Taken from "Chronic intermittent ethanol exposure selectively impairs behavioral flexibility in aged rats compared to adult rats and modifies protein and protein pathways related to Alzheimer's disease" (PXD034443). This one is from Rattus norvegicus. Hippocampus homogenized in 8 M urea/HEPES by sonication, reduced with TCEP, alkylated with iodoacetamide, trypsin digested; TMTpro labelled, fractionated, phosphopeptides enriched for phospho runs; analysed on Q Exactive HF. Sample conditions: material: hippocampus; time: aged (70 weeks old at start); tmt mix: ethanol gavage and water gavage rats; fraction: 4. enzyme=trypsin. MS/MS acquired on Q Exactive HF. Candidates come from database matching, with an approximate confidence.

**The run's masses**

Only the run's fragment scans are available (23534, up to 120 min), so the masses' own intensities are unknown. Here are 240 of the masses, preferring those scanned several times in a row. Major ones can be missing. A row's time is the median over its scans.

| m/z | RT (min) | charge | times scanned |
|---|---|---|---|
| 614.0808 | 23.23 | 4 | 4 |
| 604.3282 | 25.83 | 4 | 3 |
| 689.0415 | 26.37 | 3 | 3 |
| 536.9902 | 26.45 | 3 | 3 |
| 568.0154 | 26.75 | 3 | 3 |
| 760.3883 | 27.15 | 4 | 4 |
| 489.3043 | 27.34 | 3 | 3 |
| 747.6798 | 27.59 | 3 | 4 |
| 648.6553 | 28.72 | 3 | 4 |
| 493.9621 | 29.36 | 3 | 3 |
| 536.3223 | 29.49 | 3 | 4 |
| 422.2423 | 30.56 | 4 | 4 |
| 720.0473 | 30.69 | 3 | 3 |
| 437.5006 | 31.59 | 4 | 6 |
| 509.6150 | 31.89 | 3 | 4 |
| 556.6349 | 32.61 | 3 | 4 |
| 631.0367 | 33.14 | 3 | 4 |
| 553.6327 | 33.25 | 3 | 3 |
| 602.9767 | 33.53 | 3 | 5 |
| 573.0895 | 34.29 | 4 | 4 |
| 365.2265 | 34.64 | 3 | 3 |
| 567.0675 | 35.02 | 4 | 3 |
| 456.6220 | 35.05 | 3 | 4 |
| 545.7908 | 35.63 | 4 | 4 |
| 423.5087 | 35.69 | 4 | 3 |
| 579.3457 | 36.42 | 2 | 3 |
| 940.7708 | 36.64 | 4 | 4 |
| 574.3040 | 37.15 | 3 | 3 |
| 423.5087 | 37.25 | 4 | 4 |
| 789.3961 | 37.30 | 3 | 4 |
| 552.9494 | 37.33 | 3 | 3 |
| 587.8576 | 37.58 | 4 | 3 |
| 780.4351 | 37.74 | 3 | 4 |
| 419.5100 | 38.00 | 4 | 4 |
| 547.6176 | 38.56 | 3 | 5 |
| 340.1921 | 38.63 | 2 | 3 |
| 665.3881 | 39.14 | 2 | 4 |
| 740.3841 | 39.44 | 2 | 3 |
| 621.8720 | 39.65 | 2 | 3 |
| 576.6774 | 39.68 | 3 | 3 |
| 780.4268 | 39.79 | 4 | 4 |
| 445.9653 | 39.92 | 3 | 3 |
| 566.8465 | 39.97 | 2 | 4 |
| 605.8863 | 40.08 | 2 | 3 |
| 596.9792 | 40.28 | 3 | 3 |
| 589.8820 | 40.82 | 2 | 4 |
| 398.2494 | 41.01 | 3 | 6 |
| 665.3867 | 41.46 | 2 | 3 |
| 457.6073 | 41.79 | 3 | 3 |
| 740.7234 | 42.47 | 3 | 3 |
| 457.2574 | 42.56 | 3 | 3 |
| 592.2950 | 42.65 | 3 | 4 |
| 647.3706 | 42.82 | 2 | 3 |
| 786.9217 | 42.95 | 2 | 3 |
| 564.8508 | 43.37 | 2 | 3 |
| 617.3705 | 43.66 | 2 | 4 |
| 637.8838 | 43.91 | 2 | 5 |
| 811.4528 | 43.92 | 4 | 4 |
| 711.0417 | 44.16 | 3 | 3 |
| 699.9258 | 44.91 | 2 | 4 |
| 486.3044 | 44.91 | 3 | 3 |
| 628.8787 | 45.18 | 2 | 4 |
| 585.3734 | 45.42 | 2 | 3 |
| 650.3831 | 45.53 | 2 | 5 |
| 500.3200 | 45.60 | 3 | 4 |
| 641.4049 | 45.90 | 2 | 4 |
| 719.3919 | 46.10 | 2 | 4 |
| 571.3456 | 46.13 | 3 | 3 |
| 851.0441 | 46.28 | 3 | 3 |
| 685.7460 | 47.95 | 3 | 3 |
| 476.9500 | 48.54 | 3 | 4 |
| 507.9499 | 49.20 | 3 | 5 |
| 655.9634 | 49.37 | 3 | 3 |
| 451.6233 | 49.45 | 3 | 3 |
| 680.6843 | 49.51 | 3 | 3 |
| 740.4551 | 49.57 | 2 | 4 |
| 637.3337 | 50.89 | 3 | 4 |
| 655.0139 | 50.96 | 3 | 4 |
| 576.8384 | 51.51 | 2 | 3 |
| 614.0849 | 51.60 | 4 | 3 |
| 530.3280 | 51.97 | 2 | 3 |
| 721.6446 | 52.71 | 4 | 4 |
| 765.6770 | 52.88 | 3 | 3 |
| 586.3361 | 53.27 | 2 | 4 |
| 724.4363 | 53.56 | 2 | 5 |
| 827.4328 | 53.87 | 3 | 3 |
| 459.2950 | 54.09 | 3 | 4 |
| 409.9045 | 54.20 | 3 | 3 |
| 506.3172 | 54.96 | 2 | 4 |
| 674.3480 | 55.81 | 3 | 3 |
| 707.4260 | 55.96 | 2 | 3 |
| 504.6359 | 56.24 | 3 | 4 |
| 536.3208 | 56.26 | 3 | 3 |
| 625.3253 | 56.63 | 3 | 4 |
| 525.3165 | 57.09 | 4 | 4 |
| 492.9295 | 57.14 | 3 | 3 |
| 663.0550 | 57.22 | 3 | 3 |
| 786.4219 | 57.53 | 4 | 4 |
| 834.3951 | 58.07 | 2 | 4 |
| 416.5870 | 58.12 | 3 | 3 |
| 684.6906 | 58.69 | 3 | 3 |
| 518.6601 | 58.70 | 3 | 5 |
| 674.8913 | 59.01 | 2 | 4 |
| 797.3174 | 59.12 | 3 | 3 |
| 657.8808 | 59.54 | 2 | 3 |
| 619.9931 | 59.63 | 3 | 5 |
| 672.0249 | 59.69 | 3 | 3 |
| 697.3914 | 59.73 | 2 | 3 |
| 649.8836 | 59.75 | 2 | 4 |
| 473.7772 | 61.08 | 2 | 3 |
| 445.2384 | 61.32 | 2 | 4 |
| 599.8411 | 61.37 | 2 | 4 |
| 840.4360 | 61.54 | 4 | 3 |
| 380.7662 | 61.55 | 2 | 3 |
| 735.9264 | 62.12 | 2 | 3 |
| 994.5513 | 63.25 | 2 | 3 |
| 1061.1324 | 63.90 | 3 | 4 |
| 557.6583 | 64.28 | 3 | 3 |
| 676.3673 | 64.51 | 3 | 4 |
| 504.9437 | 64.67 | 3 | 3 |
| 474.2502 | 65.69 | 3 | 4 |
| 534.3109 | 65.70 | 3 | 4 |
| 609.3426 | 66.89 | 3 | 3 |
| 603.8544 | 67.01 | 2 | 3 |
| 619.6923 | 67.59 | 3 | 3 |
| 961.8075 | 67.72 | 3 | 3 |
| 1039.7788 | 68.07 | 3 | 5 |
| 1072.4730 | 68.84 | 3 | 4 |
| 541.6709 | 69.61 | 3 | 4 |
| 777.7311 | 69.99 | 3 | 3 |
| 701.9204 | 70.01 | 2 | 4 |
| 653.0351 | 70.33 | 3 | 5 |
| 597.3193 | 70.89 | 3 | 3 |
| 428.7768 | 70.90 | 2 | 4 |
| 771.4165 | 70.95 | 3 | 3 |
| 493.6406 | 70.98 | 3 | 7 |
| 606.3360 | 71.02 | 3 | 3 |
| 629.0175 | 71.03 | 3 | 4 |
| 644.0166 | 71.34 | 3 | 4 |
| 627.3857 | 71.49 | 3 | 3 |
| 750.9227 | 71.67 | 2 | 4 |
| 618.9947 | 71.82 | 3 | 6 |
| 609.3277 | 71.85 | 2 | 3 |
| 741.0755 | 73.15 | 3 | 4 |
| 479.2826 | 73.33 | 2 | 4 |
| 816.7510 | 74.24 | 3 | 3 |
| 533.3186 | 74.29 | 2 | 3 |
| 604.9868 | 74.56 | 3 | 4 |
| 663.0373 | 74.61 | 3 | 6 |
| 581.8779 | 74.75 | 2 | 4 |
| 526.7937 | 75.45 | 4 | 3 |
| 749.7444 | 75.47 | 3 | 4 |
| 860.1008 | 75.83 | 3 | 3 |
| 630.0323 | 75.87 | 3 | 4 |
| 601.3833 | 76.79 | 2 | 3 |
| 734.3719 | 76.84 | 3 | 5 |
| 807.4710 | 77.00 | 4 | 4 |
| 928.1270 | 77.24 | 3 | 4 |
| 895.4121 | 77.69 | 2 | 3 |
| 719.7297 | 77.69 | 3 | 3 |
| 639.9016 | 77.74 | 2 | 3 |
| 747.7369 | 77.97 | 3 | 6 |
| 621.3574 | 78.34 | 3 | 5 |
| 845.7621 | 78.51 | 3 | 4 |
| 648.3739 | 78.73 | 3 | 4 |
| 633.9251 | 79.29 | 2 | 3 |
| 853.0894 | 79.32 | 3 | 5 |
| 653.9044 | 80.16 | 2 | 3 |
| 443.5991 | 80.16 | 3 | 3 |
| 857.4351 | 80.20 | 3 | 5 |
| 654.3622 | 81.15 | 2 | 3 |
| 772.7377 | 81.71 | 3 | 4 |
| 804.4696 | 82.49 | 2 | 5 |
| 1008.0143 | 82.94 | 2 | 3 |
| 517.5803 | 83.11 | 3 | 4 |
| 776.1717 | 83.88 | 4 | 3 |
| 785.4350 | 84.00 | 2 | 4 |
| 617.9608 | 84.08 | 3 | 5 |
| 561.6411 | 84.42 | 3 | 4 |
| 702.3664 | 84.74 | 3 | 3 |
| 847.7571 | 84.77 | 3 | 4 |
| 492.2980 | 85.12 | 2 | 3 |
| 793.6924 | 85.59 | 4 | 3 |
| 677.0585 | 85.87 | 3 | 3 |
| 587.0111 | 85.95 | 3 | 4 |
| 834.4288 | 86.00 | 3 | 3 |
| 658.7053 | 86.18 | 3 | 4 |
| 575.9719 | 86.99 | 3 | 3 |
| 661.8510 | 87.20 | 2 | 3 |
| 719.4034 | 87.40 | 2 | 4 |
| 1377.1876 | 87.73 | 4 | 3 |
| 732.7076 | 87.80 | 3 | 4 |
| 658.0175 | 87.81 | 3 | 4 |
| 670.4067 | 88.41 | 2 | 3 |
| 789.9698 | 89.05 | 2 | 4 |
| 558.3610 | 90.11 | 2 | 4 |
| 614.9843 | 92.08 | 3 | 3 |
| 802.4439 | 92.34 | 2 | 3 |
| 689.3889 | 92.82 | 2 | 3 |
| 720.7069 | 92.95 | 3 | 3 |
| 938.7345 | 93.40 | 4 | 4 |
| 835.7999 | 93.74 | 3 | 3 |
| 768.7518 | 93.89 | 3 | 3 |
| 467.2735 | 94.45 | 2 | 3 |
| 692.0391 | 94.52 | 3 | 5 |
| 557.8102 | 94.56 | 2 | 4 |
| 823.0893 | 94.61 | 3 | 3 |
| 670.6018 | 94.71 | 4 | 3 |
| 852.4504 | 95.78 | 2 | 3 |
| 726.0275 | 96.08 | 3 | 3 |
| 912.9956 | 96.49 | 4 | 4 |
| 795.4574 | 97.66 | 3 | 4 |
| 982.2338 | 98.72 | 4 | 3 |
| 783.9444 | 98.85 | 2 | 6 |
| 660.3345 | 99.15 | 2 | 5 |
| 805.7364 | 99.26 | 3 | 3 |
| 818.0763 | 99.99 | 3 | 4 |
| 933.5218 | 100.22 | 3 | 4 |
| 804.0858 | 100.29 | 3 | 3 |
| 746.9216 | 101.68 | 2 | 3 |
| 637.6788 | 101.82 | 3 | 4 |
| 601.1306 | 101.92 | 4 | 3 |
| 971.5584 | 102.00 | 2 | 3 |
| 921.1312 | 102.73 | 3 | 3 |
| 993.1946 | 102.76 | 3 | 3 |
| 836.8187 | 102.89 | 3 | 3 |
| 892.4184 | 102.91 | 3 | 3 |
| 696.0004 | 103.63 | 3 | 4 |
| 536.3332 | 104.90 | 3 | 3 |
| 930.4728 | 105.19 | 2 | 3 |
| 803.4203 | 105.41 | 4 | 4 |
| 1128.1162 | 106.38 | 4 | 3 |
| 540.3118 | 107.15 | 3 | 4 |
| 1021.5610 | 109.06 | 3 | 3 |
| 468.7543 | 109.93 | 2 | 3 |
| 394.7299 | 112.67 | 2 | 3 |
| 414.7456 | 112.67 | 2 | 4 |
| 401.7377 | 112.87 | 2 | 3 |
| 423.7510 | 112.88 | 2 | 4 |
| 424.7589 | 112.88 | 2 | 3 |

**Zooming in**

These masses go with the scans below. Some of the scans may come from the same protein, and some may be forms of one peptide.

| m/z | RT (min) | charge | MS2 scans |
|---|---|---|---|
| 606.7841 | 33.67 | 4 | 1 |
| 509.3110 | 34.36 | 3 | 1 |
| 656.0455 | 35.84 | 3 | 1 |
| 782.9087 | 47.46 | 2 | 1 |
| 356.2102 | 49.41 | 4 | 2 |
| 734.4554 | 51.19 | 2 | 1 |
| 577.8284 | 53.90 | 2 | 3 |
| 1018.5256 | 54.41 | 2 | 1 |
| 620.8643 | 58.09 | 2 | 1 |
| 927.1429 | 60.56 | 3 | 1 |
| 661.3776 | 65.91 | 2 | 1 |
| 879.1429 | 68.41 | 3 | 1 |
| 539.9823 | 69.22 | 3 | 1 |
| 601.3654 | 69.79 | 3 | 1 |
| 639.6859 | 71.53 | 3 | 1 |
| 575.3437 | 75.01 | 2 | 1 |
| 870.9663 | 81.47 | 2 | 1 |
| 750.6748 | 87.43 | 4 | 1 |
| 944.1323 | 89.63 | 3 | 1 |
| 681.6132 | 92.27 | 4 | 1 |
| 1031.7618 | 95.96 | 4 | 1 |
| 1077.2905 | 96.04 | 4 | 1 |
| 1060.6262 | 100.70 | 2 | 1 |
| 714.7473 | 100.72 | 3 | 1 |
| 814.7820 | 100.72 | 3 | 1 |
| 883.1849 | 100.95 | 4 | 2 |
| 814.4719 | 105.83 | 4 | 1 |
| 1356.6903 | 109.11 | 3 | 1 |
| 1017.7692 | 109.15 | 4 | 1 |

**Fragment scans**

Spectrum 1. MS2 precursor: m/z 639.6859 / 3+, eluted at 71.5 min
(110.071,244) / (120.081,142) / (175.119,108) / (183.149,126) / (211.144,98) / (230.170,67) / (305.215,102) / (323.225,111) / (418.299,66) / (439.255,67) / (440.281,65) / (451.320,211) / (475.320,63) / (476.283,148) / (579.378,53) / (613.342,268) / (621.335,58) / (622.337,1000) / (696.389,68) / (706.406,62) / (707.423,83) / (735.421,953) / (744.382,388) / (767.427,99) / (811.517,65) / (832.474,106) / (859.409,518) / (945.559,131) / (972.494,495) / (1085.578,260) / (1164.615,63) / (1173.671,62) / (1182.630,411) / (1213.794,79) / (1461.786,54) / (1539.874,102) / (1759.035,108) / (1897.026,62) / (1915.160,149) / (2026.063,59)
Ions assigned: 110.071 = Imm-H; 175.119 = y1; 183.149 = int. LP-CO; 211.144 = int. LP; 305.215 = intact tag; 439.255 = int. DLPL; 476.283 = y4; 613.342 = y5; 622.337 = b3; 707.423 = a4; 735.421 = b4; 744.382 = y6; 832.474 = b5; 859.409 = y7; 945.559 = b6; 972.494 = y8; 1085.578 = y9; 1164.615 = y10-H2O; 1173.671 = b8; 1182.630 = y10
Assignment: (tmtpro)-TTDLPLLDMHTVTR, high, 99%

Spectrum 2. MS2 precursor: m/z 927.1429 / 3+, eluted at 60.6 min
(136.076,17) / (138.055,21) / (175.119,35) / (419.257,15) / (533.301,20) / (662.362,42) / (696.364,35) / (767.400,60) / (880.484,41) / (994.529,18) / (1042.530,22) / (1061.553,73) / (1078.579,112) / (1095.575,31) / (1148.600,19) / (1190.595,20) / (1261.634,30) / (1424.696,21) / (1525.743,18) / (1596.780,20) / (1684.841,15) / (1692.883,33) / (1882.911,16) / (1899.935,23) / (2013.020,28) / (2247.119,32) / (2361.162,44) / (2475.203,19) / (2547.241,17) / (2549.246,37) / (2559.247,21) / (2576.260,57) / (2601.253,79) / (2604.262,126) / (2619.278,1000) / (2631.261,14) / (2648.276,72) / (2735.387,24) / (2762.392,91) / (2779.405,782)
Ions assigned: 136.076 = Imm-Y; 175.119 = y1; 419.257 = b1; 533.301 = b2; 662.362 = y5; 696.364 = b3; 767.400 = b4; 880.484 = b5; 994.529 = b6; 1042.530 = y18^2; 1061.553 = y8-NH3; 1078.579 = y8; 1095.575 = b7; 1148.600 = b8-H2O; 1190.595 = y9-NH3; 1261.634 = y10-NH3; 1424.696 = y11-NH3; 1525.743 = y12-NH3; 1596.780 = y13-NH3; 1684.841 = y14; 1882.911 = y16-NH3; 1899.935 = y16; 2013.020 = y17; 2247.119 = y19; 2361.162 = y20; 2779.405 = parent
Assignment: (tmtpro)-NNYALNTAATYAEPYRPVQYR, high, 99%

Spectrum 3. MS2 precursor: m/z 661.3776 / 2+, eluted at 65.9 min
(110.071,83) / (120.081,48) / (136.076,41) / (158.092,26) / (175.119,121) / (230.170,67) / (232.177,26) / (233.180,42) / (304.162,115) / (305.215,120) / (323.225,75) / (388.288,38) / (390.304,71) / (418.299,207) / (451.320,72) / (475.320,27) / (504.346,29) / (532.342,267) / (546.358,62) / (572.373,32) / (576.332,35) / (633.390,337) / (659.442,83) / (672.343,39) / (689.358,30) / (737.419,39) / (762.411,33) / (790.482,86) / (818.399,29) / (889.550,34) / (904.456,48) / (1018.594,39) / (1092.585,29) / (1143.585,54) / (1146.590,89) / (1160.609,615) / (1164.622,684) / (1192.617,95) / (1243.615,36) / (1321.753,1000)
Ions assigned: 158.092 = y1-NH3; 175.119 = y1; 304.162 = y2; 305.215 = intact tag; 390.304 = a1; 418.299 = b1; 546.358 = b2; 659.442 = b3; 790.482 = b4; 889.550 = b5; 904.456 = y7; 1018.594 = b6; 1321.753 = parent
Assignment: (tmtpro)-LQLMVEER, high, 99%

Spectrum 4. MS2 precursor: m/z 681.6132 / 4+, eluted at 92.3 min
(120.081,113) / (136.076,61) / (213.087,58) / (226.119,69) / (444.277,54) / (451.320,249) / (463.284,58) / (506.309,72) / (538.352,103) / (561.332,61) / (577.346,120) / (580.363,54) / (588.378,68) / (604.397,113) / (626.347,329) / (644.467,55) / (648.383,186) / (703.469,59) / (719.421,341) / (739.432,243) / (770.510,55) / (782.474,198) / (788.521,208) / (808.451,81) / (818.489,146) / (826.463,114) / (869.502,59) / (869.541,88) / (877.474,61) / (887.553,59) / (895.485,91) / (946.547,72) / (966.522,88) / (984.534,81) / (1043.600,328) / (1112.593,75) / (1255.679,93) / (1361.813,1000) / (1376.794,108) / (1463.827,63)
Ions assigned: 120.081 = Imm-F; 136.076 = Imm-Y; 213.087 = int. PD; 226.119 = int. QP; 463.284 = b2; 506.309 = y4; 577.346 = y5; 626.347 = b3; 648.383 = y6; 719.421 = y7; 739.432 = b4; 808.451 = b5-H2O; 818.489 = y8; 826.463 = b5; 895.485 = b6-H2O; 946.547 = y10; 966.522 = b7-H2O; 984.534 = b7; 1043.600 = y11; 1112.593 = b8; 1255.679 = y13
Assignment: (tmtpro)-ASYISSAQLDQPDPGAVAAAAIFR, high, 99%

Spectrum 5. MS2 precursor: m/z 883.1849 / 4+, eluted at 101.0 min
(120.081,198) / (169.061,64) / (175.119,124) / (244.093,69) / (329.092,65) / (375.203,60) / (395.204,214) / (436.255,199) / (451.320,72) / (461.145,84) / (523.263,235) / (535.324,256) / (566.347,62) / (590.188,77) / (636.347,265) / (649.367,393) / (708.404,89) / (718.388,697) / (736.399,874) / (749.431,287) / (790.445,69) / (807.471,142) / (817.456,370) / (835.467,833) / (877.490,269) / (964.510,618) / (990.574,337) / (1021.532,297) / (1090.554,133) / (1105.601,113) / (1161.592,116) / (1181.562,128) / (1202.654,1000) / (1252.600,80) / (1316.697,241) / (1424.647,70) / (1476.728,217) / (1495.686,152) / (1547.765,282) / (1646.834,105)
Ions assigned: 120.081 = Imm-F; 175.119 = y1; 244.093 = int. AGD; 375.203 = int. AGFV; 395.204 = y3; 436.255 = b1; 523.263 = y4; 535.324 = b2; 636.347 = y5; 649.367 = b3; 708.404 = a4; 718.388 = b4-H2O; 736.399 = b4; 749.431 = y6; 807.471 = a5; 817.456 = b5-H2O; 835.467 = b5; 877.490 = y7; 964.510 = b6; 990.574 = y8; 1021.532 = b7; 1105.601 = y9; 1181.562 = b8; 1202.654 = y10; 1252.600 = b9; 1316.697 = y11; 1424.647 = b11; 1476.728 = y12; 1495.686 = b12; 1547.765 = y13; 1646.834 = y14
Assignment: (tmtpro)-MVNSVEGC(cam)AGDALAGFVAC(cam)NPDLQLLQGYR, high, 99%

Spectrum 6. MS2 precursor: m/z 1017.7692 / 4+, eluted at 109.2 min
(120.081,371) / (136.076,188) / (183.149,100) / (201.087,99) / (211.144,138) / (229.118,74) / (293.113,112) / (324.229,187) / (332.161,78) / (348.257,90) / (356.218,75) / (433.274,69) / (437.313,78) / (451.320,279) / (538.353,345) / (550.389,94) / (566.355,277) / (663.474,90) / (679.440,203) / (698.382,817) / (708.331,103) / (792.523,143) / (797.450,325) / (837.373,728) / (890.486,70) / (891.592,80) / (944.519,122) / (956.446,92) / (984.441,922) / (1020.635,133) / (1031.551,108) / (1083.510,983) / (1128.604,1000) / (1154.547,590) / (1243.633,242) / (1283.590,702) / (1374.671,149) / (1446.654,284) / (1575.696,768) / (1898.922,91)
Ions assigned: 120.081 = Imm-F; 136.076 = Imm-Y; 183.149 = int. PL-CO; 201.087 = int. AE; 211.144 = int. PL; 229.118 = int. VE; 293.113 = int. EY; 324.229 = int. PLL; 332.161 = int. PSF; 356.218 = int. LLE; 433.274 = b1; 437.313 = int. PLLL; 451.320 = y1; 538.353 = y2; 566.355 = int. PLLLE; 679.440 = int. PLLLEI; 698.382 = y3; 708.331 = b3; 797.450 = y4; 837.373 = b4; 944.519 = y5; 956.446 = a5; 984.441 = b5; 1031.551 = y6; 1083.510 = b6; 1128.604 = y7; 1154.547 = b7; 1243.633 = y8; 1283.590 = b8; 1374.671 = y9; 1446.654 = b9; 1575.696 = b10; 1898.922 = b13
Assignment: (tmtpro)-QC(cam)DEFVAEYEPLLLEILVEVMDPSFVC(cam)SK(tmtpro), high, 99%

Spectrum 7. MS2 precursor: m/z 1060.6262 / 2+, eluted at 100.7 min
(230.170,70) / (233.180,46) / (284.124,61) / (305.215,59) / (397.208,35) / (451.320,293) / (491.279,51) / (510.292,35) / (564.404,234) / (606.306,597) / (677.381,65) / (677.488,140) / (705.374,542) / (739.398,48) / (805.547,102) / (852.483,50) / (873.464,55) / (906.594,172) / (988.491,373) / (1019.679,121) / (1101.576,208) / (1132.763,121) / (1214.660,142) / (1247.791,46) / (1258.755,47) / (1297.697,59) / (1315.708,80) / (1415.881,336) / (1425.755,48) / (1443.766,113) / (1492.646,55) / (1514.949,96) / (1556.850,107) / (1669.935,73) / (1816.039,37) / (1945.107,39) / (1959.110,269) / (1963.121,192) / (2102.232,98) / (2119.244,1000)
Ions assigned: 284.124 = int. PAD; 305.215 = intact tag; 397.208 = int. PADI; 451.320 = y1; 491.279 = b2; 510.292 = int. PADIL; 564.404 = y2; 606.306 = b3; 677.381 = a4; 677.488 = y3; 705.374 = b4; 805.547 = y4; 873.464 = b6; 906.594 = y5; 988.491 = b7; 1019.679 = y6; 1101.576 = b8; 1132.763 = y7; 1214.660 = b9; 1247.791 = y8; 1297.697 = b10-H2O; 1315.708 = b10; 1415.881 = y10; 1425.755 = b11-H2O; 1443.766 = b11; 1514.949 = y11; 1556.850 = b12; 1669.935 = b13
Assignment: (tmtpro)-GEDVPADILTQILK(tmtpro), high, 99%

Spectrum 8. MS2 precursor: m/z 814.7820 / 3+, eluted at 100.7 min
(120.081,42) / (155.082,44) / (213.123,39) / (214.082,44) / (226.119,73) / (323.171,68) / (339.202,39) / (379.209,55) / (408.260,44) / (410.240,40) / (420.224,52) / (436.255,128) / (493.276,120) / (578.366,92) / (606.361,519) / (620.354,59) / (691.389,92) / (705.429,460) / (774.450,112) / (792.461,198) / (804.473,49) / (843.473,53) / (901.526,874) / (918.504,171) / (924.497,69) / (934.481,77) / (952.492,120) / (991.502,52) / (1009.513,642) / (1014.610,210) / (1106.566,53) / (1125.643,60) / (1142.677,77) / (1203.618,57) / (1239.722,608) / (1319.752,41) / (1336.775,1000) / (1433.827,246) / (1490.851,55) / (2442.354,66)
Ions assigned: 120.081 = Imm-F; 155.082 = int. GP; 226.119 = int. PQ; 323.171 = int. PPQ; 339.202 = int. PQL; 379.209 = y3; 408.260 = a1; 410.240 = int. PLAQ; 420.224 = int. PPPQ; 436.255 = b1; 493.276 = b2; 578.366 = a3; 606.361 = b3; 620.354 = y5; 691.389 = y6; 705.429 = b4; 774.450 = b5-H2O; 792.461 = b5; 804.473 = y7; 901.526 = y8; 924.497 = a6; 934.481 = b6-H2O; 952.492 = b6; 991.502 = b7-H2O; 1009.513 = b7; 1014.610 = y9; 1106.566 = b8; 1125.643 = y10-NH3; 1142.677 = y10; 1203.618 = b9; 1239.722 = y11; 1319.752 = y12-NH3; 1336.775 = y12; 1433.827 = y13; 1490.851 = y14
Assignment: (tmtpro)-MGLVSC(cam)GPPPQLPLAQIFGR, high, 99%

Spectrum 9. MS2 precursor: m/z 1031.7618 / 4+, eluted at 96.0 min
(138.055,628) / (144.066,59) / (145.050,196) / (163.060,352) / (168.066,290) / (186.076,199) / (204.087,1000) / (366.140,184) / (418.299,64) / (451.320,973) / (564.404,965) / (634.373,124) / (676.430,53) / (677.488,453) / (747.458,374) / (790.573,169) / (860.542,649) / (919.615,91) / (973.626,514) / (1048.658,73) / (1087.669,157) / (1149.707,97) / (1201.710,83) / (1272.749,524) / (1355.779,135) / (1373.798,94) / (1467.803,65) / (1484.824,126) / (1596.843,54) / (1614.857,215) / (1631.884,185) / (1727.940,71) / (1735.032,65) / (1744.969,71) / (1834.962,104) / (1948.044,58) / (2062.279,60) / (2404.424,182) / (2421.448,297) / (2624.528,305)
Ions assigned: 138.055 = ox HexNAc fragment; 144.066 = ox HexNAc fragment; 168.066 = ox HexNAc-2H2O; 186.076 = ox HexNAc-H2O; 204.087 = ox HexNAc; 366.140 = ox HexHexNAc; 418.299 = b1; 451.320 = y1; 564.404 = y2; 634.373 = b3; 677.488 = y3; 747.458 = b4; 790.573 = y4; 860.542 = b5; 919.615 = y5; 973.626 = b6; 1048.658 = y6; 1087.669 = b7; 1149.707 = y7; 1201.710 = b8; 1272.749 = b9; 1355.779 = b10-H2O; 1373.798 = b10; 1484.824 = b11-H2O; 1614.857 = b12-NH3; 1631.884 = b12; 1727.940 = b13-NH3; 1744.969 = b13; 2421.448 = Y0; 2624.528 = Y1
Assignment: (tmtpro)-LSELIINN(HexNAc2Hex8)ATEELLIK(tmtpro), fairly high, 90%

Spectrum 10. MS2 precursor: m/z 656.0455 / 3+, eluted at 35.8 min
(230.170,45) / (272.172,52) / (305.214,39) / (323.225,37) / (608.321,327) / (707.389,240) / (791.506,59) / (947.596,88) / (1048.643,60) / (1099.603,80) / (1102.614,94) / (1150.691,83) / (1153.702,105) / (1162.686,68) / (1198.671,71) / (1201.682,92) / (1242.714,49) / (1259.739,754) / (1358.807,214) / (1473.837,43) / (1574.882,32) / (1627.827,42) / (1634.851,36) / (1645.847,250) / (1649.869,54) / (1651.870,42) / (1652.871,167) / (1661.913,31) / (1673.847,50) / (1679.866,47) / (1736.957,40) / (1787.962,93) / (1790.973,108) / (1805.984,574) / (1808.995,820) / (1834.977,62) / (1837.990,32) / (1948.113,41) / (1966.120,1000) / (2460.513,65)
Ions assigned: 272.172 = y2; 305.214 = intact tag; 608.321 = b3; 707.389 = b4; 791.506 = y4; 947.596 = y6; 1048.643 = y7; 1162.686 = y8; 1242.714 = y9-NH3; 1259.739 = y9; 1358.807 = y10; 1473.837 = y11; 1574.882 = y12; 1966.120 = parent
Assignment: (tmtpro)-STDVPNTGVSK(tmtpro)PR, high, 99%

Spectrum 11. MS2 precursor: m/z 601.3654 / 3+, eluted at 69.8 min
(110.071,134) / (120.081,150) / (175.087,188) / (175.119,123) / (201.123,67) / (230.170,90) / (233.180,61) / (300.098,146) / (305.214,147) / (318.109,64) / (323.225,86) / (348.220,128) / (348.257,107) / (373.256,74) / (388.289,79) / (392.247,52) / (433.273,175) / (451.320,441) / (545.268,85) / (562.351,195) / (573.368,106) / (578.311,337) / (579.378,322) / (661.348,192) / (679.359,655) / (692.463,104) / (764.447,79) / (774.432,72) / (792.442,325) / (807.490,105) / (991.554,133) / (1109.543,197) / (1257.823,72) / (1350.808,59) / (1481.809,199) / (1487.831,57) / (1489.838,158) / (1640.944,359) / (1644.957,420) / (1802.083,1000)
Ions assigned: 120.081 = Imm-F; 175.119 = y1; 305.214 = intact tag; 545.268 = y5; 1257.823 = b5; 1350.808 = y9; 1802.083 = parent
Assignment: (tmtpro)-FIFLK(tmtpro)PGSER, fairly high, 90%

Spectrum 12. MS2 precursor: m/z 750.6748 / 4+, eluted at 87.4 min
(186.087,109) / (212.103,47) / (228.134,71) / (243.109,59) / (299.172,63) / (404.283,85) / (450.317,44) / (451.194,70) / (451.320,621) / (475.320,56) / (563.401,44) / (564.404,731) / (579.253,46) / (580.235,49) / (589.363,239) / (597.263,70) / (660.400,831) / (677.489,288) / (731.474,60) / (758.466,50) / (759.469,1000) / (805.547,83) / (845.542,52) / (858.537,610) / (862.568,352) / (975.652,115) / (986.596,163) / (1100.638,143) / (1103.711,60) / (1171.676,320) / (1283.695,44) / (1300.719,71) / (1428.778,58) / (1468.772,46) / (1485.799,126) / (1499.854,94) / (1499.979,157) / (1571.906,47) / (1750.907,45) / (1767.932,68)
Ions assigned: 186.087 = int. AN; 212.103 = int. PN; 228.134 = int. VQ; 243.109 = int. QN; 299.172 = int. QLG; 404.283 = b1; 451.320 = y1; 475.320 = b2; 564.404 = y2; 589.363 = b3; 660.400 = b4; 677.489 = y3; 731.474 = a5; 759.469 = b5; 805.547 = y4; 845.542 = y5-NH3; 858.537 = b6; 862.568 = y5; 975.652 = y6; 986.596 = b7; 1100.638 = b8; 1103.711 = y7; 1171.676 = b9; 1283.695 = b10-NH3; 1300.719 = b10; 1428.778 = b11; 1468.772 = b12-NH3; 1485.799 = b12; 1571.906 = y12; 1750.907 = b15-NH3; 1767.932 = b15
Assignment: (tmtpro)-VANAVVQNAEQGPNAEQLGQLLK(tmtpro), high, 99%

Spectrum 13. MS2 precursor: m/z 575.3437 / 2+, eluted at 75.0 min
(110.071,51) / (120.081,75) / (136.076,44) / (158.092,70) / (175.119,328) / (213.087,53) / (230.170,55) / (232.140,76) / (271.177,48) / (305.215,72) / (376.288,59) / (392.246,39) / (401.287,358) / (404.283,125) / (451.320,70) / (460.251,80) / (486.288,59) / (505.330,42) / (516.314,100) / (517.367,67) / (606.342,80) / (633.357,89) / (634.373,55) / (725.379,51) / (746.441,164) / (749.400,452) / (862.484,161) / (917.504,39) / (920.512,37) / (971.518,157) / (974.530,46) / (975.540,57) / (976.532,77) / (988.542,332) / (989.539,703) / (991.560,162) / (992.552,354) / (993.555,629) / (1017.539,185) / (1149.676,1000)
Ions assigned: 158.092 = y1-NH3; 175.119 = y1; 271.177 = y2-NH3; 305.215 = intact tag; 392.246 = b1; 401.287 = y3; 505.330 = b2; 516.314 = y4; 634.373 = b3; 749.400 = b4; 862.484 = b5; 1149.676 = parent
Assignment: (tmtpro)-SLEDLLR, medium, 80%; else (tmtpro)-SLEDLIR, very low, 15%
The I/L forms fit the peaks equally well.

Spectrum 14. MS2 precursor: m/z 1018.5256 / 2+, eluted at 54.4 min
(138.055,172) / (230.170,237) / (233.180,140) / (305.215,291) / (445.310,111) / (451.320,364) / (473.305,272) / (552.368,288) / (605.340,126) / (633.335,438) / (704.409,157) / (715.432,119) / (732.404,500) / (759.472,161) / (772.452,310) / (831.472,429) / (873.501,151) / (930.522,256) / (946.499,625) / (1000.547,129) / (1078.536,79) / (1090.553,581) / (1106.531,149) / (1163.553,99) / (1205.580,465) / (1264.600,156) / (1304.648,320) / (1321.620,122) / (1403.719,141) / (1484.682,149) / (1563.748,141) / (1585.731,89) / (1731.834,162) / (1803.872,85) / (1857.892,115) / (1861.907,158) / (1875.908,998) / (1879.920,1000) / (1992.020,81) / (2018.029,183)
Ions assigned: 305.215 = intact tag; 445.310 = a2; 451.320 = y1; 473.305 = b2; 552.368 = y2; 605.340 = a3; 633.335 = b3; 704.409 = a4; 715.432 = y3; 732.404 = b4; 772.452 = y4; 831.472 = b5; 873.501 = y5; 930.522 = y6; 946.499 = b6; 1078.536 = a7; 1090.553 = y7; 1106.531 = b7; 1163.553 = b8; 1205.580 = y8; 1264.600 = b9; 1304.648 = y9; 1321.620 = b10; 1403.719 = y10; 1484.682 = b11; 1563.748 = y11; 1585.731 = b12
Assignment: (tmtpro)-PAC(cam)VVDC(cam)GTGYTK(tmtpro), high, 99%

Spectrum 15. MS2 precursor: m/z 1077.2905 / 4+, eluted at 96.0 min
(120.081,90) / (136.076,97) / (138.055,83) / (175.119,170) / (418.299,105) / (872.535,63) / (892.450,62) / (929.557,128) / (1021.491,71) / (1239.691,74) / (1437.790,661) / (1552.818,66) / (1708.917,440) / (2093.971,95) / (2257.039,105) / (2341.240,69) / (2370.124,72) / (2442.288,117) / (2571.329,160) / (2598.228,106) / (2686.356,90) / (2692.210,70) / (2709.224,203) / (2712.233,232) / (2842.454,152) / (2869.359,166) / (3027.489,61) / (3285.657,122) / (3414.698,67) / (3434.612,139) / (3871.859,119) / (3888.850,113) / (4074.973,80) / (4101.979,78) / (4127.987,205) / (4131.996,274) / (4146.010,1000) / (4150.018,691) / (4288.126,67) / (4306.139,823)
Ions assigned: 120.081 = Imm-F; 136.076 = Imm-Y; 175.119 = y1; 418.299 = b1; 872.535 = y7; 892.450 = b5; 929.557 = y8; 1021.491 = b6; 1239.691 = y10; 1437.790 = y12; 1552.818 = y13; 1708.917 = y14; 2093.971 = b16; 2257.039 = b17; 2341.240 = y20; 2370.124 = b18; 2442.288 = y21; 2571.329 = y22; 2598.228 = b20; 2686.356 = y23; 2842.454 = y24; 2869.359 = b22; 3027.489 = y26-NH3; 3285.657 = y28; 3414.698 = y29; 3434.612 = b27; 3871.859 = b31; 3888.850 = y33; 4306.139 = parent
Assignment: (tmtpro)-LC(cam)QGEELQSDRDETGAYLIDRDPTYFGPILNFLR, high, 99%

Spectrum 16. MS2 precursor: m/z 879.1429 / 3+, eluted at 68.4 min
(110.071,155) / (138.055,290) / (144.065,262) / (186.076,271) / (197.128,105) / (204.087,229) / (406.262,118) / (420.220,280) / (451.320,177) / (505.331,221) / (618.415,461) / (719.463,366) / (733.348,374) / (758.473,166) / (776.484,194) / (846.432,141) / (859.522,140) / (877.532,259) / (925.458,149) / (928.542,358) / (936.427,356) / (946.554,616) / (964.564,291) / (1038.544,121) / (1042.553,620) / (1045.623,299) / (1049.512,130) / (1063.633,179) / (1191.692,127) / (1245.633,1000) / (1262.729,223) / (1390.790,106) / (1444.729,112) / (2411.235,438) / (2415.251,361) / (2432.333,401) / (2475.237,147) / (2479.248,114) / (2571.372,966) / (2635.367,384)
Ions assigned: 138.055 = ox HexNAc fragment; 144.065 = ox HexNAc fragment; 186.076 = ox HexNAc-H2O; 197.128 = int. PV; 204.087 = ox HexNAc; 406.262 = b1; 420.220 = y4; 505.331 = b2; 618.415 = b3; 719.463 = b4; 733.348 = y7; 758.473 = b5-H2O; 776.484 = b5; 846.432 = y8; 859.522 = b6-H2O; 877.532 = b6; 946.554 = b7-H2O; 964.564 = b7; 1042.553 = y10; 1045.623 = b8-H2O; 1063.633 = b8; 1191.692 = b9; 1262.729 = b10; 1390.790 = b11; 2432.333 = Y0
Assignment: (tmtpro)-TVLTGTSVQAQPVLPTDSASR + O-linked sugar of composition HexNAc1 (+203.079 Da) (site open), fairly high, 90%

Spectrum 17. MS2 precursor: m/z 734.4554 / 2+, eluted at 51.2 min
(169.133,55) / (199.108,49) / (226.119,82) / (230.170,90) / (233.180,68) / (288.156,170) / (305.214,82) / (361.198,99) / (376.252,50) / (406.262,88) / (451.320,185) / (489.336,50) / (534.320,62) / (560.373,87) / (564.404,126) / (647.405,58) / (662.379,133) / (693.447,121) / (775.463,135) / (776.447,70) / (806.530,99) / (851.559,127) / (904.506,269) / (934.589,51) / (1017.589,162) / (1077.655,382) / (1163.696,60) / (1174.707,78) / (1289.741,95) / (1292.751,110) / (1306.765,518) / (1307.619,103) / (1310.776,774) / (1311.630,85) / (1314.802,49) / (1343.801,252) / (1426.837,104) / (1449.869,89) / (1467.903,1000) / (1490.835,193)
Ions assigned: 305.214 = intact tag; 406.262 = b1; 451.320 = y1; 534.320 = b2; 564.404 = y2; 662.379 = b3; 693.447 = y3; 775.463 = b4; 806.530 = y4; 904.506 = b5; 934.589 = y5; 1017.589 = b6; 1467.903 = parent
Assignment: (tmtpro)-TQQLELK(tmtpro), low, 50%; else (tmtpro)-TQQLEIK(tmtpro), low, 50%
The I/L forms fit the peaks equally well.

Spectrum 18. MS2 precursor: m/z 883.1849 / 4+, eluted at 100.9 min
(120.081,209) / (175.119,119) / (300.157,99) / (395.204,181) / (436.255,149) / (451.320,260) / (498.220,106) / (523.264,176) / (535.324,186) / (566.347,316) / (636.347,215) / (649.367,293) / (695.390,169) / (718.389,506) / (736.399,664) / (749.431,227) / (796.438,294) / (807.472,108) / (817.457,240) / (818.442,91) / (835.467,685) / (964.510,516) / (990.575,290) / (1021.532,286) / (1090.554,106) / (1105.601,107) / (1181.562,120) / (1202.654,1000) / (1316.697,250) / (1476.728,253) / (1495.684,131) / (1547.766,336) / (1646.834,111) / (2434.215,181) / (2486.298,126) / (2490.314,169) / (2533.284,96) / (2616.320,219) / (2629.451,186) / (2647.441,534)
The same precursor as scan 5 and at about the same time. Shared peaks include scan 5's y6, y8, y9, y10, y11, y12, y13 and y14.
Ions assigned: 120.081 = Imm-F; 175.119 = y1; 300.157 = int. DAL; 395.204 = y3; 436.255 = b1; 523.264 = y4; 535.324 = b2; 636.347 = y5; 649.367 = b3; 718.389 = b4-H2O; 736.399 = b4; 749.431 = y6; 807.472 = a5; 817.457 = b5-H2O; 818.442 = b5-NH3; 835.467 = b5; 964.510 = b6; 990.575 = y8; 1021.532 = b7; 1105.601 = y9; 1181.562 = b8; 1202.654 = y10; 1316.697 = y11; 1476.728 = y12; 1495.684 = b12; 1547.766 = y13; 1646.834 = y14
Assignment: (tmtpro)-MVNSVEGC(cam)AGDALAGFVAC(cam)NPDLQLLQGYR, high, 99%

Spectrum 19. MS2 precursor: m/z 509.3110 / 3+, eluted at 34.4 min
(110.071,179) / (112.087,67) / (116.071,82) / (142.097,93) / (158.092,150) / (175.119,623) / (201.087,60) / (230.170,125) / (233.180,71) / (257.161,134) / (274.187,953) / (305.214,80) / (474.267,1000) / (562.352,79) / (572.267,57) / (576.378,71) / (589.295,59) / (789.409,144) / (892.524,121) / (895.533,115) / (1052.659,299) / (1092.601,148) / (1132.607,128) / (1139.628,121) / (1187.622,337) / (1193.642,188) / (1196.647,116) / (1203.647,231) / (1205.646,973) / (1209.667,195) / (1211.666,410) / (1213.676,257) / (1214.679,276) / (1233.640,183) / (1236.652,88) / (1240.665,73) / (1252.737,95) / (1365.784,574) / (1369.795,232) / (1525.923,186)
Ions assigned: 112.087 = Imm-R-NH3; 158.092 = y1-NH3; 175.119 = y1; 257.161 = y2-NH3; 274.187 = y2; 305.214 = intact tag; 474.267 = y4; 562.352 = b5^2; 572.267 = y5-NH3; 589.295 = y5; 789.409 = y7; 1052.659 = b4; 1252.737 = b6; 1525.923 = parent
Assignment: (tmtpro)-K(tmtpro)SIDAEVR, high, 99%

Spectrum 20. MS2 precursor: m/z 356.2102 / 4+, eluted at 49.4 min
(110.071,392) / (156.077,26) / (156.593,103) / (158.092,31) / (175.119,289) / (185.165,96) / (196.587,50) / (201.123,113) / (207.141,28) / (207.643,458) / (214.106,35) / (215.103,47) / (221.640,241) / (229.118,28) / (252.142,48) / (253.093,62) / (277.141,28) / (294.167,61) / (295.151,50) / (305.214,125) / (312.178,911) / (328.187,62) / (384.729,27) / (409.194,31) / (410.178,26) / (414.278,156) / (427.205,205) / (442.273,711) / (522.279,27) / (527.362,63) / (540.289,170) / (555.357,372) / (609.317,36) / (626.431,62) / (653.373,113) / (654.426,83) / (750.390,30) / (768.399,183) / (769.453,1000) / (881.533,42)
Ions assigned: 110.071 = Imm-H; 156.593 = y2^2; 158.092 = y1-NH3; 175.119 = y1; 201.123 = int. DL-CO; 214.106 = y3^2; 215.103 = int. VD; 221.640 = b1^2; 229.118 = int. DL; 253.093 = int. DH; 294.167 = y2-H2O; 295.151 = y2-NH3; 305.214 = intact tag; 312.178 = y2; 328.187 = int. LVD; 409.194 = y3-H2O; 410.178 = y3-NH3; 414.278 = a1; 427.205 = y3; 442.273 = b1; 522.279 = y4-H2O; 527.362 = a2; 540.289 = y4; 555.357 = b2; 626.431 = a3; 653.373 = y5; 654.426 = b3; 750.390 = y6-H2O; 768.399 = y6; 769.453 = b4
Assignment: (tmtpro)-HLVDLLDHR, high, 99%

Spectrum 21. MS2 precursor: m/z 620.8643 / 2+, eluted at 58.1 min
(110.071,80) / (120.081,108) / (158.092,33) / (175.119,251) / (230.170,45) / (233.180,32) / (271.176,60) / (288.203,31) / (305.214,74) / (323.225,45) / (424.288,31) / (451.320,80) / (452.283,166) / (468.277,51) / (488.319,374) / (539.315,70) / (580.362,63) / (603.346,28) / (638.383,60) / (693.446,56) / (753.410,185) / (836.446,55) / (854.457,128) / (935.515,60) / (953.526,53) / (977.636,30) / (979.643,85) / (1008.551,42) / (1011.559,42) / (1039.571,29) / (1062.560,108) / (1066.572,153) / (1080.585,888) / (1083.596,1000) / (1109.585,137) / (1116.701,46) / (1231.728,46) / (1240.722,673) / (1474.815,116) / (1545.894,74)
Ions assigned: 158.092 = y1-NH3; 175.119 = y1; 271.176 = y2-NH3; 288.203 = y2; 305.214 = intact tag; 468.277 = b1; 488.319 = y4; 539.315 = b2; 603.346 = y5; 638.383 = b3; 753.410 = b4; 836.446 = b5-H2O; 854.457 = b5; 935.515 = b6-H2O; 953.526 = b6; 1240.722 = parent
Assignment: (tmtpro)-YAVDTVLR, high, 99%

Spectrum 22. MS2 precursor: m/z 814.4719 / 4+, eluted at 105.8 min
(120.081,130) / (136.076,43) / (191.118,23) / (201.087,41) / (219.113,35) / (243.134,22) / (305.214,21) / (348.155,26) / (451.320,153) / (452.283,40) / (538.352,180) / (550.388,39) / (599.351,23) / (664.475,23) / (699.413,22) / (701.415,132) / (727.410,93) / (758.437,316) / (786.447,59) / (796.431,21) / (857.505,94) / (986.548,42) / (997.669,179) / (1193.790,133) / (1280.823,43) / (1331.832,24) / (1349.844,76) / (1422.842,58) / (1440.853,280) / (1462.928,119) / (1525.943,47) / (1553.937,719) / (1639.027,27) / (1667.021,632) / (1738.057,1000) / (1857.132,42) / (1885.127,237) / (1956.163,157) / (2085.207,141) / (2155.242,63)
Ions assigned: 120.081 = Imm-F; 136.076 = Imm-Y; 191.118 = int. AF-CO; 201.087 = int. AE; 219.113 = int. AF; 243.134 = int. LE; 305.214 = intact tag; 348.155 = int. FAE; 451.320 = y1; 452.283 = b1; 538.352 = y2; 701.415 = y3; 758.437 = y4; 857.505 = y5; 986.548 = y6; 997.669 = b3; 1193.790 = b5; 1280.823 = b6; 1422.842 = b7-H2O; 1440.853 = b7; 1525.943 = a8; 1553.937 = b8; 1639.027 = a9; 1667.021 = b9; 1738.057 = b10; 1857.132 = a11; 1885.127 = b11; 1956.163 = b12; 2085.207 = b13
Assignment: (tmtpro)-FK(tmtpro)IPVSC(cam)LIAFAEALEVGYSK(tmtpro), high, 99%

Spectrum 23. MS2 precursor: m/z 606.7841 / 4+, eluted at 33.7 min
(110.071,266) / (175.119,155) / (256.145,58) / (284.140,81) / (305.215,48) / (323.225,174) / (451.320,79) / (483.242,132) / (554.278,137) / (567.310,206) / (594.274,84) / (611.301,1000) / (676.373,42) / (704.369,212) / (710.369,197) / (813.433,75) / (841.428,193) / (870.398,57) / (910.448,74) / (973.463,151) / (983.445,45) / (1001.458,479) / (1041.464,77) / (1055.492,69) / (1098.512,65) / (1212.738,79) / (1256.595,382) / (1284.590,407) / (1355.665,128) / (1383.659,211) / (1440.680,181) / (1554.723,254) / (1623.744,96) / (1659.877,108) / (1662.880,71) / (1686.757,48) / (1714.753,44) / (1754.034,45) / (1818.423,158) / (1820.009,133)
Ions assigned: 110.071 = Imm-H; 175.119 = y1; 256.145 = int. PW-CO; 284.140 = int. PW; 305.215 = intact tag; 483.242 = y4; 554.278 = y5; 567.310 = b2; 594.274 = y6-NH3; 611.301 = y6; 676.373 = a3; 704.369 = b3; 710.369 = y7; 813.433 = a4; 841.428 = b4; 870.398 = y8; 973.463 = a5; 983.445 = b5-H2O; 1001.458 = b5; 1041.464 = y10; 1098.512 = b6; 1256.595 = a7; 1284.590 = b7; 1355.665 = a8; 1383.659 = b8; 1440.680 = b9; 1554.723 = b10; 1686.757 = a11; 1714.753 = b11
Assignment: (tmtpro)-FDHHC(cam)PWVGNC(cam)VGAGNHR, high, 99%

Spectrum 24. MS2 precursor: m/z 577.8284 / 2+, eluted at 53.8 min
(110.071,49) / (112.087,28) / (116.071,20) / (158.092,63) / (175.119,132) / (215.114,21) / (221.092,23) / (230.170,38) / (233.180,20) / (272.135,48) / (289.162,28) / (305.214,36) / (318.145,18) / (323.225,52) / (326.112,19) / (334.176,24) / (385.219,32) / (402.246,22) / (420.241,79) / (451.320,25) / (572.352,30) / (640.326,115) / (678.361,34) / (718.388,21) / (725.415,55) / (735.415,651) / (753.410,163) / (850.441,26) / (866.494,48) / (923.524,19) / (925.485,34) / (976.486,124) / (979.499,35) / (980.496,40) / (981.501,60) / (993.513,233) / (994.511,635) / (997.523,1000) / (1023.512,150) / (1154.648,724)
Ions assigned: 112.087 = Imm-R-NH3; 158.092 = y1-NH3; 175.119 = y1; 215.114 = y2-NH3; 272.135 = y3-NH3; 289.162 = y3; 305.214 = intact tag; 334.176 = int. YGL; 385.219 = y4-NH3; 402.246 = y4; 420.241 = b1; 572.352 = y6; 640.326 = b3; 718.388 = y7-NH3; 725.415 = a4; 735.415 = y7; 753.410 = b4; 866.494 = b5; 923.524 = b6; 1154.648 = parent
Assignment: (tmtpro)-DYGLLGGR, high, 99%

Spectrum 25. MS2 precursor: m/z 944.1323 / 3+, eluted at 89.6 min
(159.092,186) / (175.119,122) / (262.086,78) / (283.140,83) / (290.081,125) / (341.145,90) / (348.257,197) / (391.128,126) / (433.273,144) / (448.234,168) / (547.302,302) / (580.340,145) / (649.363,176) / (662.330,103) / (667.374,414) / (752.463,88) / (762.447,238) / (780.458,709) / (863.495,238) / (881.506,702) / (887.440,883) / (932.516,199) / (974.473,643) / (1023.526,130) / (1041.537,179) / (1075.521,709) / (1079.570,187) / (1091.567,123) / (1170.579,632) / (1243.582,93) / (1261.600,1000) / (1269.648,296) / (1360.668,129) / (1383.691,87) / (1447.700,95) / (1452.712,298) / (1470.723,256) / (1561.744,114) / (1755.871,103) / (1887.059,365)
Ions assigned: 159.092 = Imm-W; 175.119 = y1; 262.086 = int. TC(cam); 290.081 = int. C(cam)E; 341.145 = int. PQD; 391.128 = int. TC(cam)E; 433.273 = b1; 448.234 = y3; 547.302 = y4; 580.340 = b2; 649.363 = b3-H2O; 662.330 = y5; 667.374 = b3; 752.463 = a4; 762.447 = b4-H2O; 780.458 = b4; 863.495 = b5-H2O; 881.506 = b5; 887.440 = y7; 974.473 = y8; 1023.526 = b6-H2O; 1041.537 = b6; 1075.521 = y9; 1170.579 = b7; 1243.582 = y10-H2O; 1261.600 = y10; 1269.648 = b8; 1360.668 = y11; 1383.691 = b9; 1447.700 = y12; 1452.712 = b10-H2O; 1470.723 = b10; 1561.744 = y13; 1755.871 = b12
Assignment: (tmtpro)-QFSITC(cam)EVNSVWTSPQDVC(cam)IR, high, 99%

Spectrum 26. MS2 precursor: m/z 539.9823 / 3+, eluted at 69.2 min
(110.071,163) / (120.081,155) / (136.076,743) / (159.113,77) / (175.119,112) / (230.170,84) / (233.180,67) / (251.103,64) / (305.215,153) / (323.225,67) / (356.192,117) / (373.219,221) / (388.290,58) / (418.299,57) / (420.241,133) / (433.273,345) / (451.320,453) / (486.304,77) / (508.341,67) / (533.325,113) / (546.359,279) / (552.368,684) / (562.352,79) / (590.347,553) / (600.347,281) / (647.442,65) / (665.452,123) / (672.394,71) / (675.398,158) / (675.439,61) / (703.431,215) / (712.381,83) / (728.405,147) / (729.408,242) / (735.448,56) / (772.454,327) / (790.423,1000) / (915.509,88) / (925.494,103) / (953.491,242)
Ions assigned: 175.119 = y1; 305.215 = intact tag; 356.192 = y3-NH3; 373.219 = y3; 420.241 = b1; 486.304 = y4; 533.325 = b2; 562.352 = a3; 590.347 = b3; 600.347 = y5; 675.439 = a4; 703.431 = b4; 728.405 = y6; 729.408 = y6+i; 772.454 = b5-H2O
Assignment: (tmtpro)-DLGLSVQNLPTR picked at isotope +1, high, 99%
Likely also present: (tmtpro)-QLEDYLTK(tmtpro), charge 3, m/z 539.98; its peaks: 451.320 = y1; 546.359 = b2; 552.368 = y2; 665.452 = y3; 675.398 = b3; 790.423 = b4; 953.491 = b5

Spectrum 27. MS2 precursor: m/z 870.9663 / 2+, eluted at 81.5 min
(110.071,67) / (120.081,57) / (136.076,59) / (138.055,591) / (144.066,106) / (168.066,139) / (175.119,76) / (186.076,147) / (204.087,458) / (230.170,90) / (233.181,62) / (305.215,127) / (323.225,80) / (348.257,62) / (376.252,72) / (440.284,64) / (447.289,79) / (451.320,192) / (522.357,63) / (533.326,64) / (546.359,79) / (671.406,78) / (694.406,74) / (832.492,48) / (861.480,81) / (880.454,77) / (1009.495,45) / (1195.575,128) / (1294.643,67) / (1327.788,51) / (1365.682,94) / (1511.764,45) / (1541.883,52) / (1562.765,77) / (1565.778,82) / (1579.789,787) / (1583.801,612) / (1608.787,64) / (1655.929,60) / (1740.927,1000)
Ions assigned: 120.081 = Imm-F; 175.119 = y1; 305.215 = intact tag; 348.257 = a1; 376.252 = b1; 447.289 = b2; 546.359 = b3; 861.480 = b5; 880.454 = y8; 1009.495 = y9; 1195.575 = y10; 1294.643 = y11; 1365.682 = y12; 1740.927 = parent
Assignment: (tmtpro)-AAVWEITGAEFSR, fairly high, 90%

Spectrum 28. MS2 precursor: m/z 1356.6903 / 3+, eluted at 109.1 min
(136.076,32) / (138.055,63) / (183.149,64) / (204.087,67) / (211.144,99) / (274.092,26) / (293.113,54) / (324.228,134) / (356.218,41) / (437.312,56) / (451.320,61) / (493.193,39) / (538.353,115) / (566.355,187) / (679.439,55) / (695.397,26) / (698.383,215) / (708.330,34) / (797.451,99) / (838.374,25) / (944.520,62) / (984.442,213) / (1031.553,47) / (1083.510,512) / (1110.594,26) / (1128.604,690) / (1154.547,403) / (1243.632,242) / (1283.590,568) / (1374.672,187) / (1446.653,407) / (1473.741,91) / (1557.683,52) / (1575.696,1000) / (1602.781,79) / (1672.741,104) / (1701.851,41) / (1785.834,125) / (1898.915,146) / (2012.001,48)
Same neutral mass as scan 6, in a different charge state and at about the same time. Shared peaks include that scan's y2, y3, y4, y5, y6, y7, y8 and y9.
Ions assigned: 136.076 = Imm-Y; 183.149 = int. PL-CO; 211.144 = int. PL; 293.113 = int. EY; 324.228 = int. PLL; 356.218 = int. LLE; 437.312 = int. PLLL; 451.320 = y1; 493.193 = int. AEYE; 538.353 = y2; 566.355 = int. PLLLE; 679.439 = int. PLLLEI; 698.383 = y3; 708.330 = b3; 797.451 = y4; 944.520 = y5; 984.442 = b5; 1031.553 = y6; 1083.510 = b6; 1110.594 = y7-H2O; 1128.604 = y7; 1154.547 = b7; 1243.632 = y8; 1283.590 = b8; 1374.672 = y9; 1446.653 = b9; 1473.741 = y10; 1557.683 = b10-H2O; 1575.696 = b10; 1602.781 = y11; 1672.741 = b11; 1701.851 = y12; 1785.834 = b12; 1898.915 = b13; 2012.001 = b14
Assignment: (tmtpro)-QC(cam)DEFVAEYEPLLLEILVEVMDPSFVC(cam)SK(tmtpro), high, 99%

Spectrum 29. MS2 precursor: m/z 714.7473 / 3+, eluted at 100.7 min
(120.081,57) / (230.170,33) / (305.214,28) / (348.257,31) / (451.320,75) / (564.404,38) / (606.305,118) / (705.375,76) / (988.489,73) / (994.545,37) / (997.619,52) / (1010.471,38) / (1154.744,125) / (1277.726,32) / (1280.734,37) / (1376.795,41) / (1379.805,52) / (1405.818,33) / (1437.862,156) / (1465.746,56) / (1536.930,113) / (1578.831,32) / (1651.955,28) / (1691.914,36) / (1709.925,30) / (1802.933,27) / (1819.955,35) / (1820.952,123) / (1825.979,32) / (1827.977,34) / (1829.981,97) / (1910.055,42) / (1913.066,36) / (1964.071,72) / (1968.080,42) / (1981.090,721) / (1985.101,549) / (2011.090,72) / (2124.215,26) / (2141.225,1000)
Compared with scan 7, this peptide measures about 21.98 Da heavier. Recurring here: scan 7's b3, b4, y1 and y2. Shifted by that mass: scan 7's b7 to 1010.471, b11 to 1465.746, b12 to 1578.831, b13 to 1691.914, y10 to 1437.862.
Ions assigned: 305.214 = intact tag; 451.320 = y1; 564.404 = y2; 606.305 = b3; 705.375 = b4; 1010.471 = b7; 1437.862 = y10; 1465.746 = b11; 1536.930 = y11; 1578.831 = b12; 1651.955 = y12; 1691.914 = b13
Assignment: (tmtpro)-GEDVPADILTQILK(tmtpro) plus a sodium ion in place of a proton (+21.982 Da), site not determined, fairly high, 90%

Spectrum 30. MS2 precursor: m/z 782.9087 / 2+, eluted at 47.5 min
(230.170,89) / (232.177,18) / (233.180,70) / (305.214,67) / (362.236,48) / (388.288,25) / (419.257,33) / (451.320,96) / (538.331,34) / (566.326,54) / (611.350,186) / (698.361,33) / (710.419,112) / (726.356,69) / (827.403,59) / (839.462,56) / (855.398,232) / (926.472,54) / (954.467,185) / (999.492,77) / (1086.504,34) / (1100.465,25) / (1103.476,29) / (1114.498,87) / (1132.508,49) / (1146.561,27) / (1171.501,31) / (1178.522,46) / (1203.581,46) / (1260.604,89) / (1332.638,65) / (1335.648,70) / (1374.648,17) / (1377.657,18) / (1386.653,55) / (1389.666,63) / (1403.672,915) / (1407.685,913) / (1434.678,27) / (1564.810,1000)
Ions assigned: 305.214 = intact tag; 362.236 = b1; 419.257 = b2; 451.320 = y1; 538.331 = a3; 566.326 = b3; 611.350 = y2; 698.361 = a4; 710.419 = y3; 726.356 = b4; 827.403 = a5; 839.462 = y4; 855.398 = b5; 926.472 = a6; 954.467 = b6; 999.492 = y5; 1086.504 = a7; 1114.498 = b7; 1146.561 = y6; 1203.581 = y7; 1564.810 = parent
Assignment: (tmtpro)-GGFC(cam)EVC(cam)K(tmtpro), high, 99%

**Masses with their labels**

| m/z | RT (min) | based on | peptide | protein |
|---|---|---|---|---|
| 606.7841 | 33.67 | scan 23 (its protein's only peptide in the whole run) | (tmtpro)-FDHHC(cam)PWVGNC(cam)VGAGNHR | Zdhhc17 (rests on one peptide) |
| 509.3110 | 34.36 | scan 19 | (tmtpro)-K(tmtpro)SIDAEVR | Pkp4 |
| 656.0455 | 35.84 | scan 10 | (tmtpro)-STDVPNTGVSK(tmtpro)PR | Pkp4 |
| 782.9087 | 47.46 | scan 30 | (tmtpro)-GGFC(cam)EVC(cam)K(tmtpro) | Psap |
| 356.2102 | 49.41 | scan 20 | (tmtpro)-HLVDLLDHR | Pkp4 |
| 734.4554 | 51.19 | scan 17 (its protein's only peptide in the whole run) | (tmtpro)-TQQLELK(tmtpro) (I or L uncertain) | Map7d2 (or a close relative) (rests on one peptide) |
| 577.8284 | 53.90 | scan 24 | (tmtpro)-DYGLLGGR | Hapln2 |
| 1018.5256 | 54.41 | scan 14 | (tmtpro)-PAC(cam)VVDC(cam)GTGYTK(tmtpro) | Actr3 |
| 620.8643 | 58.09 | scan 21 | (tmtpro)-YAVDTVLR | Bcan |
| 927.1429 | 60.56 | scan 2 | (tmtpro)-NNYALNTAATYAEPYRPVQYR | Pkp4 |
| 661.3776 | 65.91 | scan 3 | (tmtpro)-LQLMVEER | Gcc2 |
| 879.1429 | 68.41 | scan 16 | (tmtpro)-TVLTGTSVQAQPVLPTDSASR plus O-linked sugar of composition HexNAc1 (+203.079 Da), site not determined | Bcan |
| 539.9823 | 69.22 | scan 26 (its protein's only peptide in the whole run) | (tmtpro)-DLGLSVQNLPTR picked at isotope +1 | Pcdhgb2 (rests on one peptide) |
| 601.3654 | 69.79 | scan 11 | (tmtpro)-FIFLK(tmtpro)PGSER | Gcc2 |
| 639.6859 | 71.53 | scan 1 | (tmtpro)-TTDLPLLDMHTVTR | Gcc2 |
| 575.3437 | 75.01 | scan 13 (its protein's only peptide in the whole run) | (tmtpro)-SLEDLLR (I or L uncertain) | Gucy2d (rests on one peptide) |
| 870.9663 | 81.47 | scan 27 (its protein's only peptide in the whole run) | (tmtpro)-AAVWEITGAEFSR | Lig3 (rests on one peptide) |
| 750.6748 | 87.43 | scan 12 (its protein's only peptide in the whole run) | (tmtpro)-VANAVVQNAEQGPNAEQLGQLLK(tmtpro) | Ppp6r1 (rests on one peptide) |
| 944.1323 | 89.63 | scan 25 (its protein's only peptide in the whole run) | (tmtpro)-QFSITC(cam)EVNSVWTSPQDVC(cam)IR | Cr1l (rests on one peptide) |
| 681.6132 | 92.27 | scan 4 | (tmtpro)-ASYISSAQLDQPDPGAVAAAAIFR | Tkfc |
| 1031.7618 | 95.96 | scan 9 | (tmtpro)-LSELIINN(HexNAc2Hex8)ATEELLIK(tmtpro) | Psap |
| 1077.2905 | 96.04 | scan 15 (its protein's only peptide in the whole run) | (tmtpro)-LC(cam)QGEELQSDRDETGAYLIDRDPTYFGPILNFLR | Kctd17 (rests on one peptide) |
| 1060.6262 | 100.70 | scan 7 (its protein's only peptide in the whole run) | (tmtpro)-GEDVPADILTQILK(tmtpro) | Cyp46a1 (rests on one peptide) |
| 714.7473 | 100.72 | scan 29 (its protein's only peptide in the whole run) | (tmtpro)-GEDVPADILTQILK(tmtpro) plus a sodium ion in place of a proton (+21.982 Da), site not determined | Cyp46a1 (rests on one peptide) |
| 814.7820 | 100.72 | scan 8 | (tmtpro)-MGLVSC(cam)GPPPQLPLAQIFGR | Bcan |
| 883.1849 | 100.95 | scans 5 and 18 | (tmtpro)-MVNSVEGC(cam)AGDALAGFVAC(cam)NPDLQLLQGYR | Tkfc |
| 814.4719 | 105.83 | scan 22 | (tmtpro)-FK(tmtpro)IPVSC(cam)LIAFAEALEVGYSK(tmtpro) | Pde1a |
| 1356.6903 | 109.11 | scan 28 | (tmtpro)-QC(cam)DEFVAEYEPLLLEILVEVMDPSFVC(cam)SK(tmtpro) | Psap |
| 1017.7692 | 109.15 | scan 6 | (tmtpro)-QC(cam)DEFVAEYEPLLLEILVEVMDPSFVC(cam)SK(tmtpro) | Psap |

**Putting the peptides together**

- Scans 1, 3 and 11: 3 peptides of GRIP and coiled-coil domain-containing protein 2 (Gcc2, D3ZZL9). These scans cover residues 721-728, 1490-1503 and 1621-1630 of its 1679 residues.
- Scans 2, 10, 19 and 20: 4 peptides of Plakophilin 4 (Pkp4, F1M2K6). These scans cover residues 50-62, 423-443, 529-537 and 580-587 of its 1146 residues.
- Scans 4, 5 and 18: 2 peptides of Triokinase/FMN cyclase (Tkfc, Q4KLZ6). These scans cover residues 6-35 and 544-567 of its 578 residues.
- Scans 6, 9, 28 and 30: 3 peptides of Prosaposin (Psap, P10960). These scans cover residues 324-339, 436-443 and 480-508 of its 554 residues.
- Scans 8, 16 and 21: 3 peptides of Brevican core protein (Bcan, P55068). These scans cover residues 594-614, 786-805 and 810-817 of its 883 residues.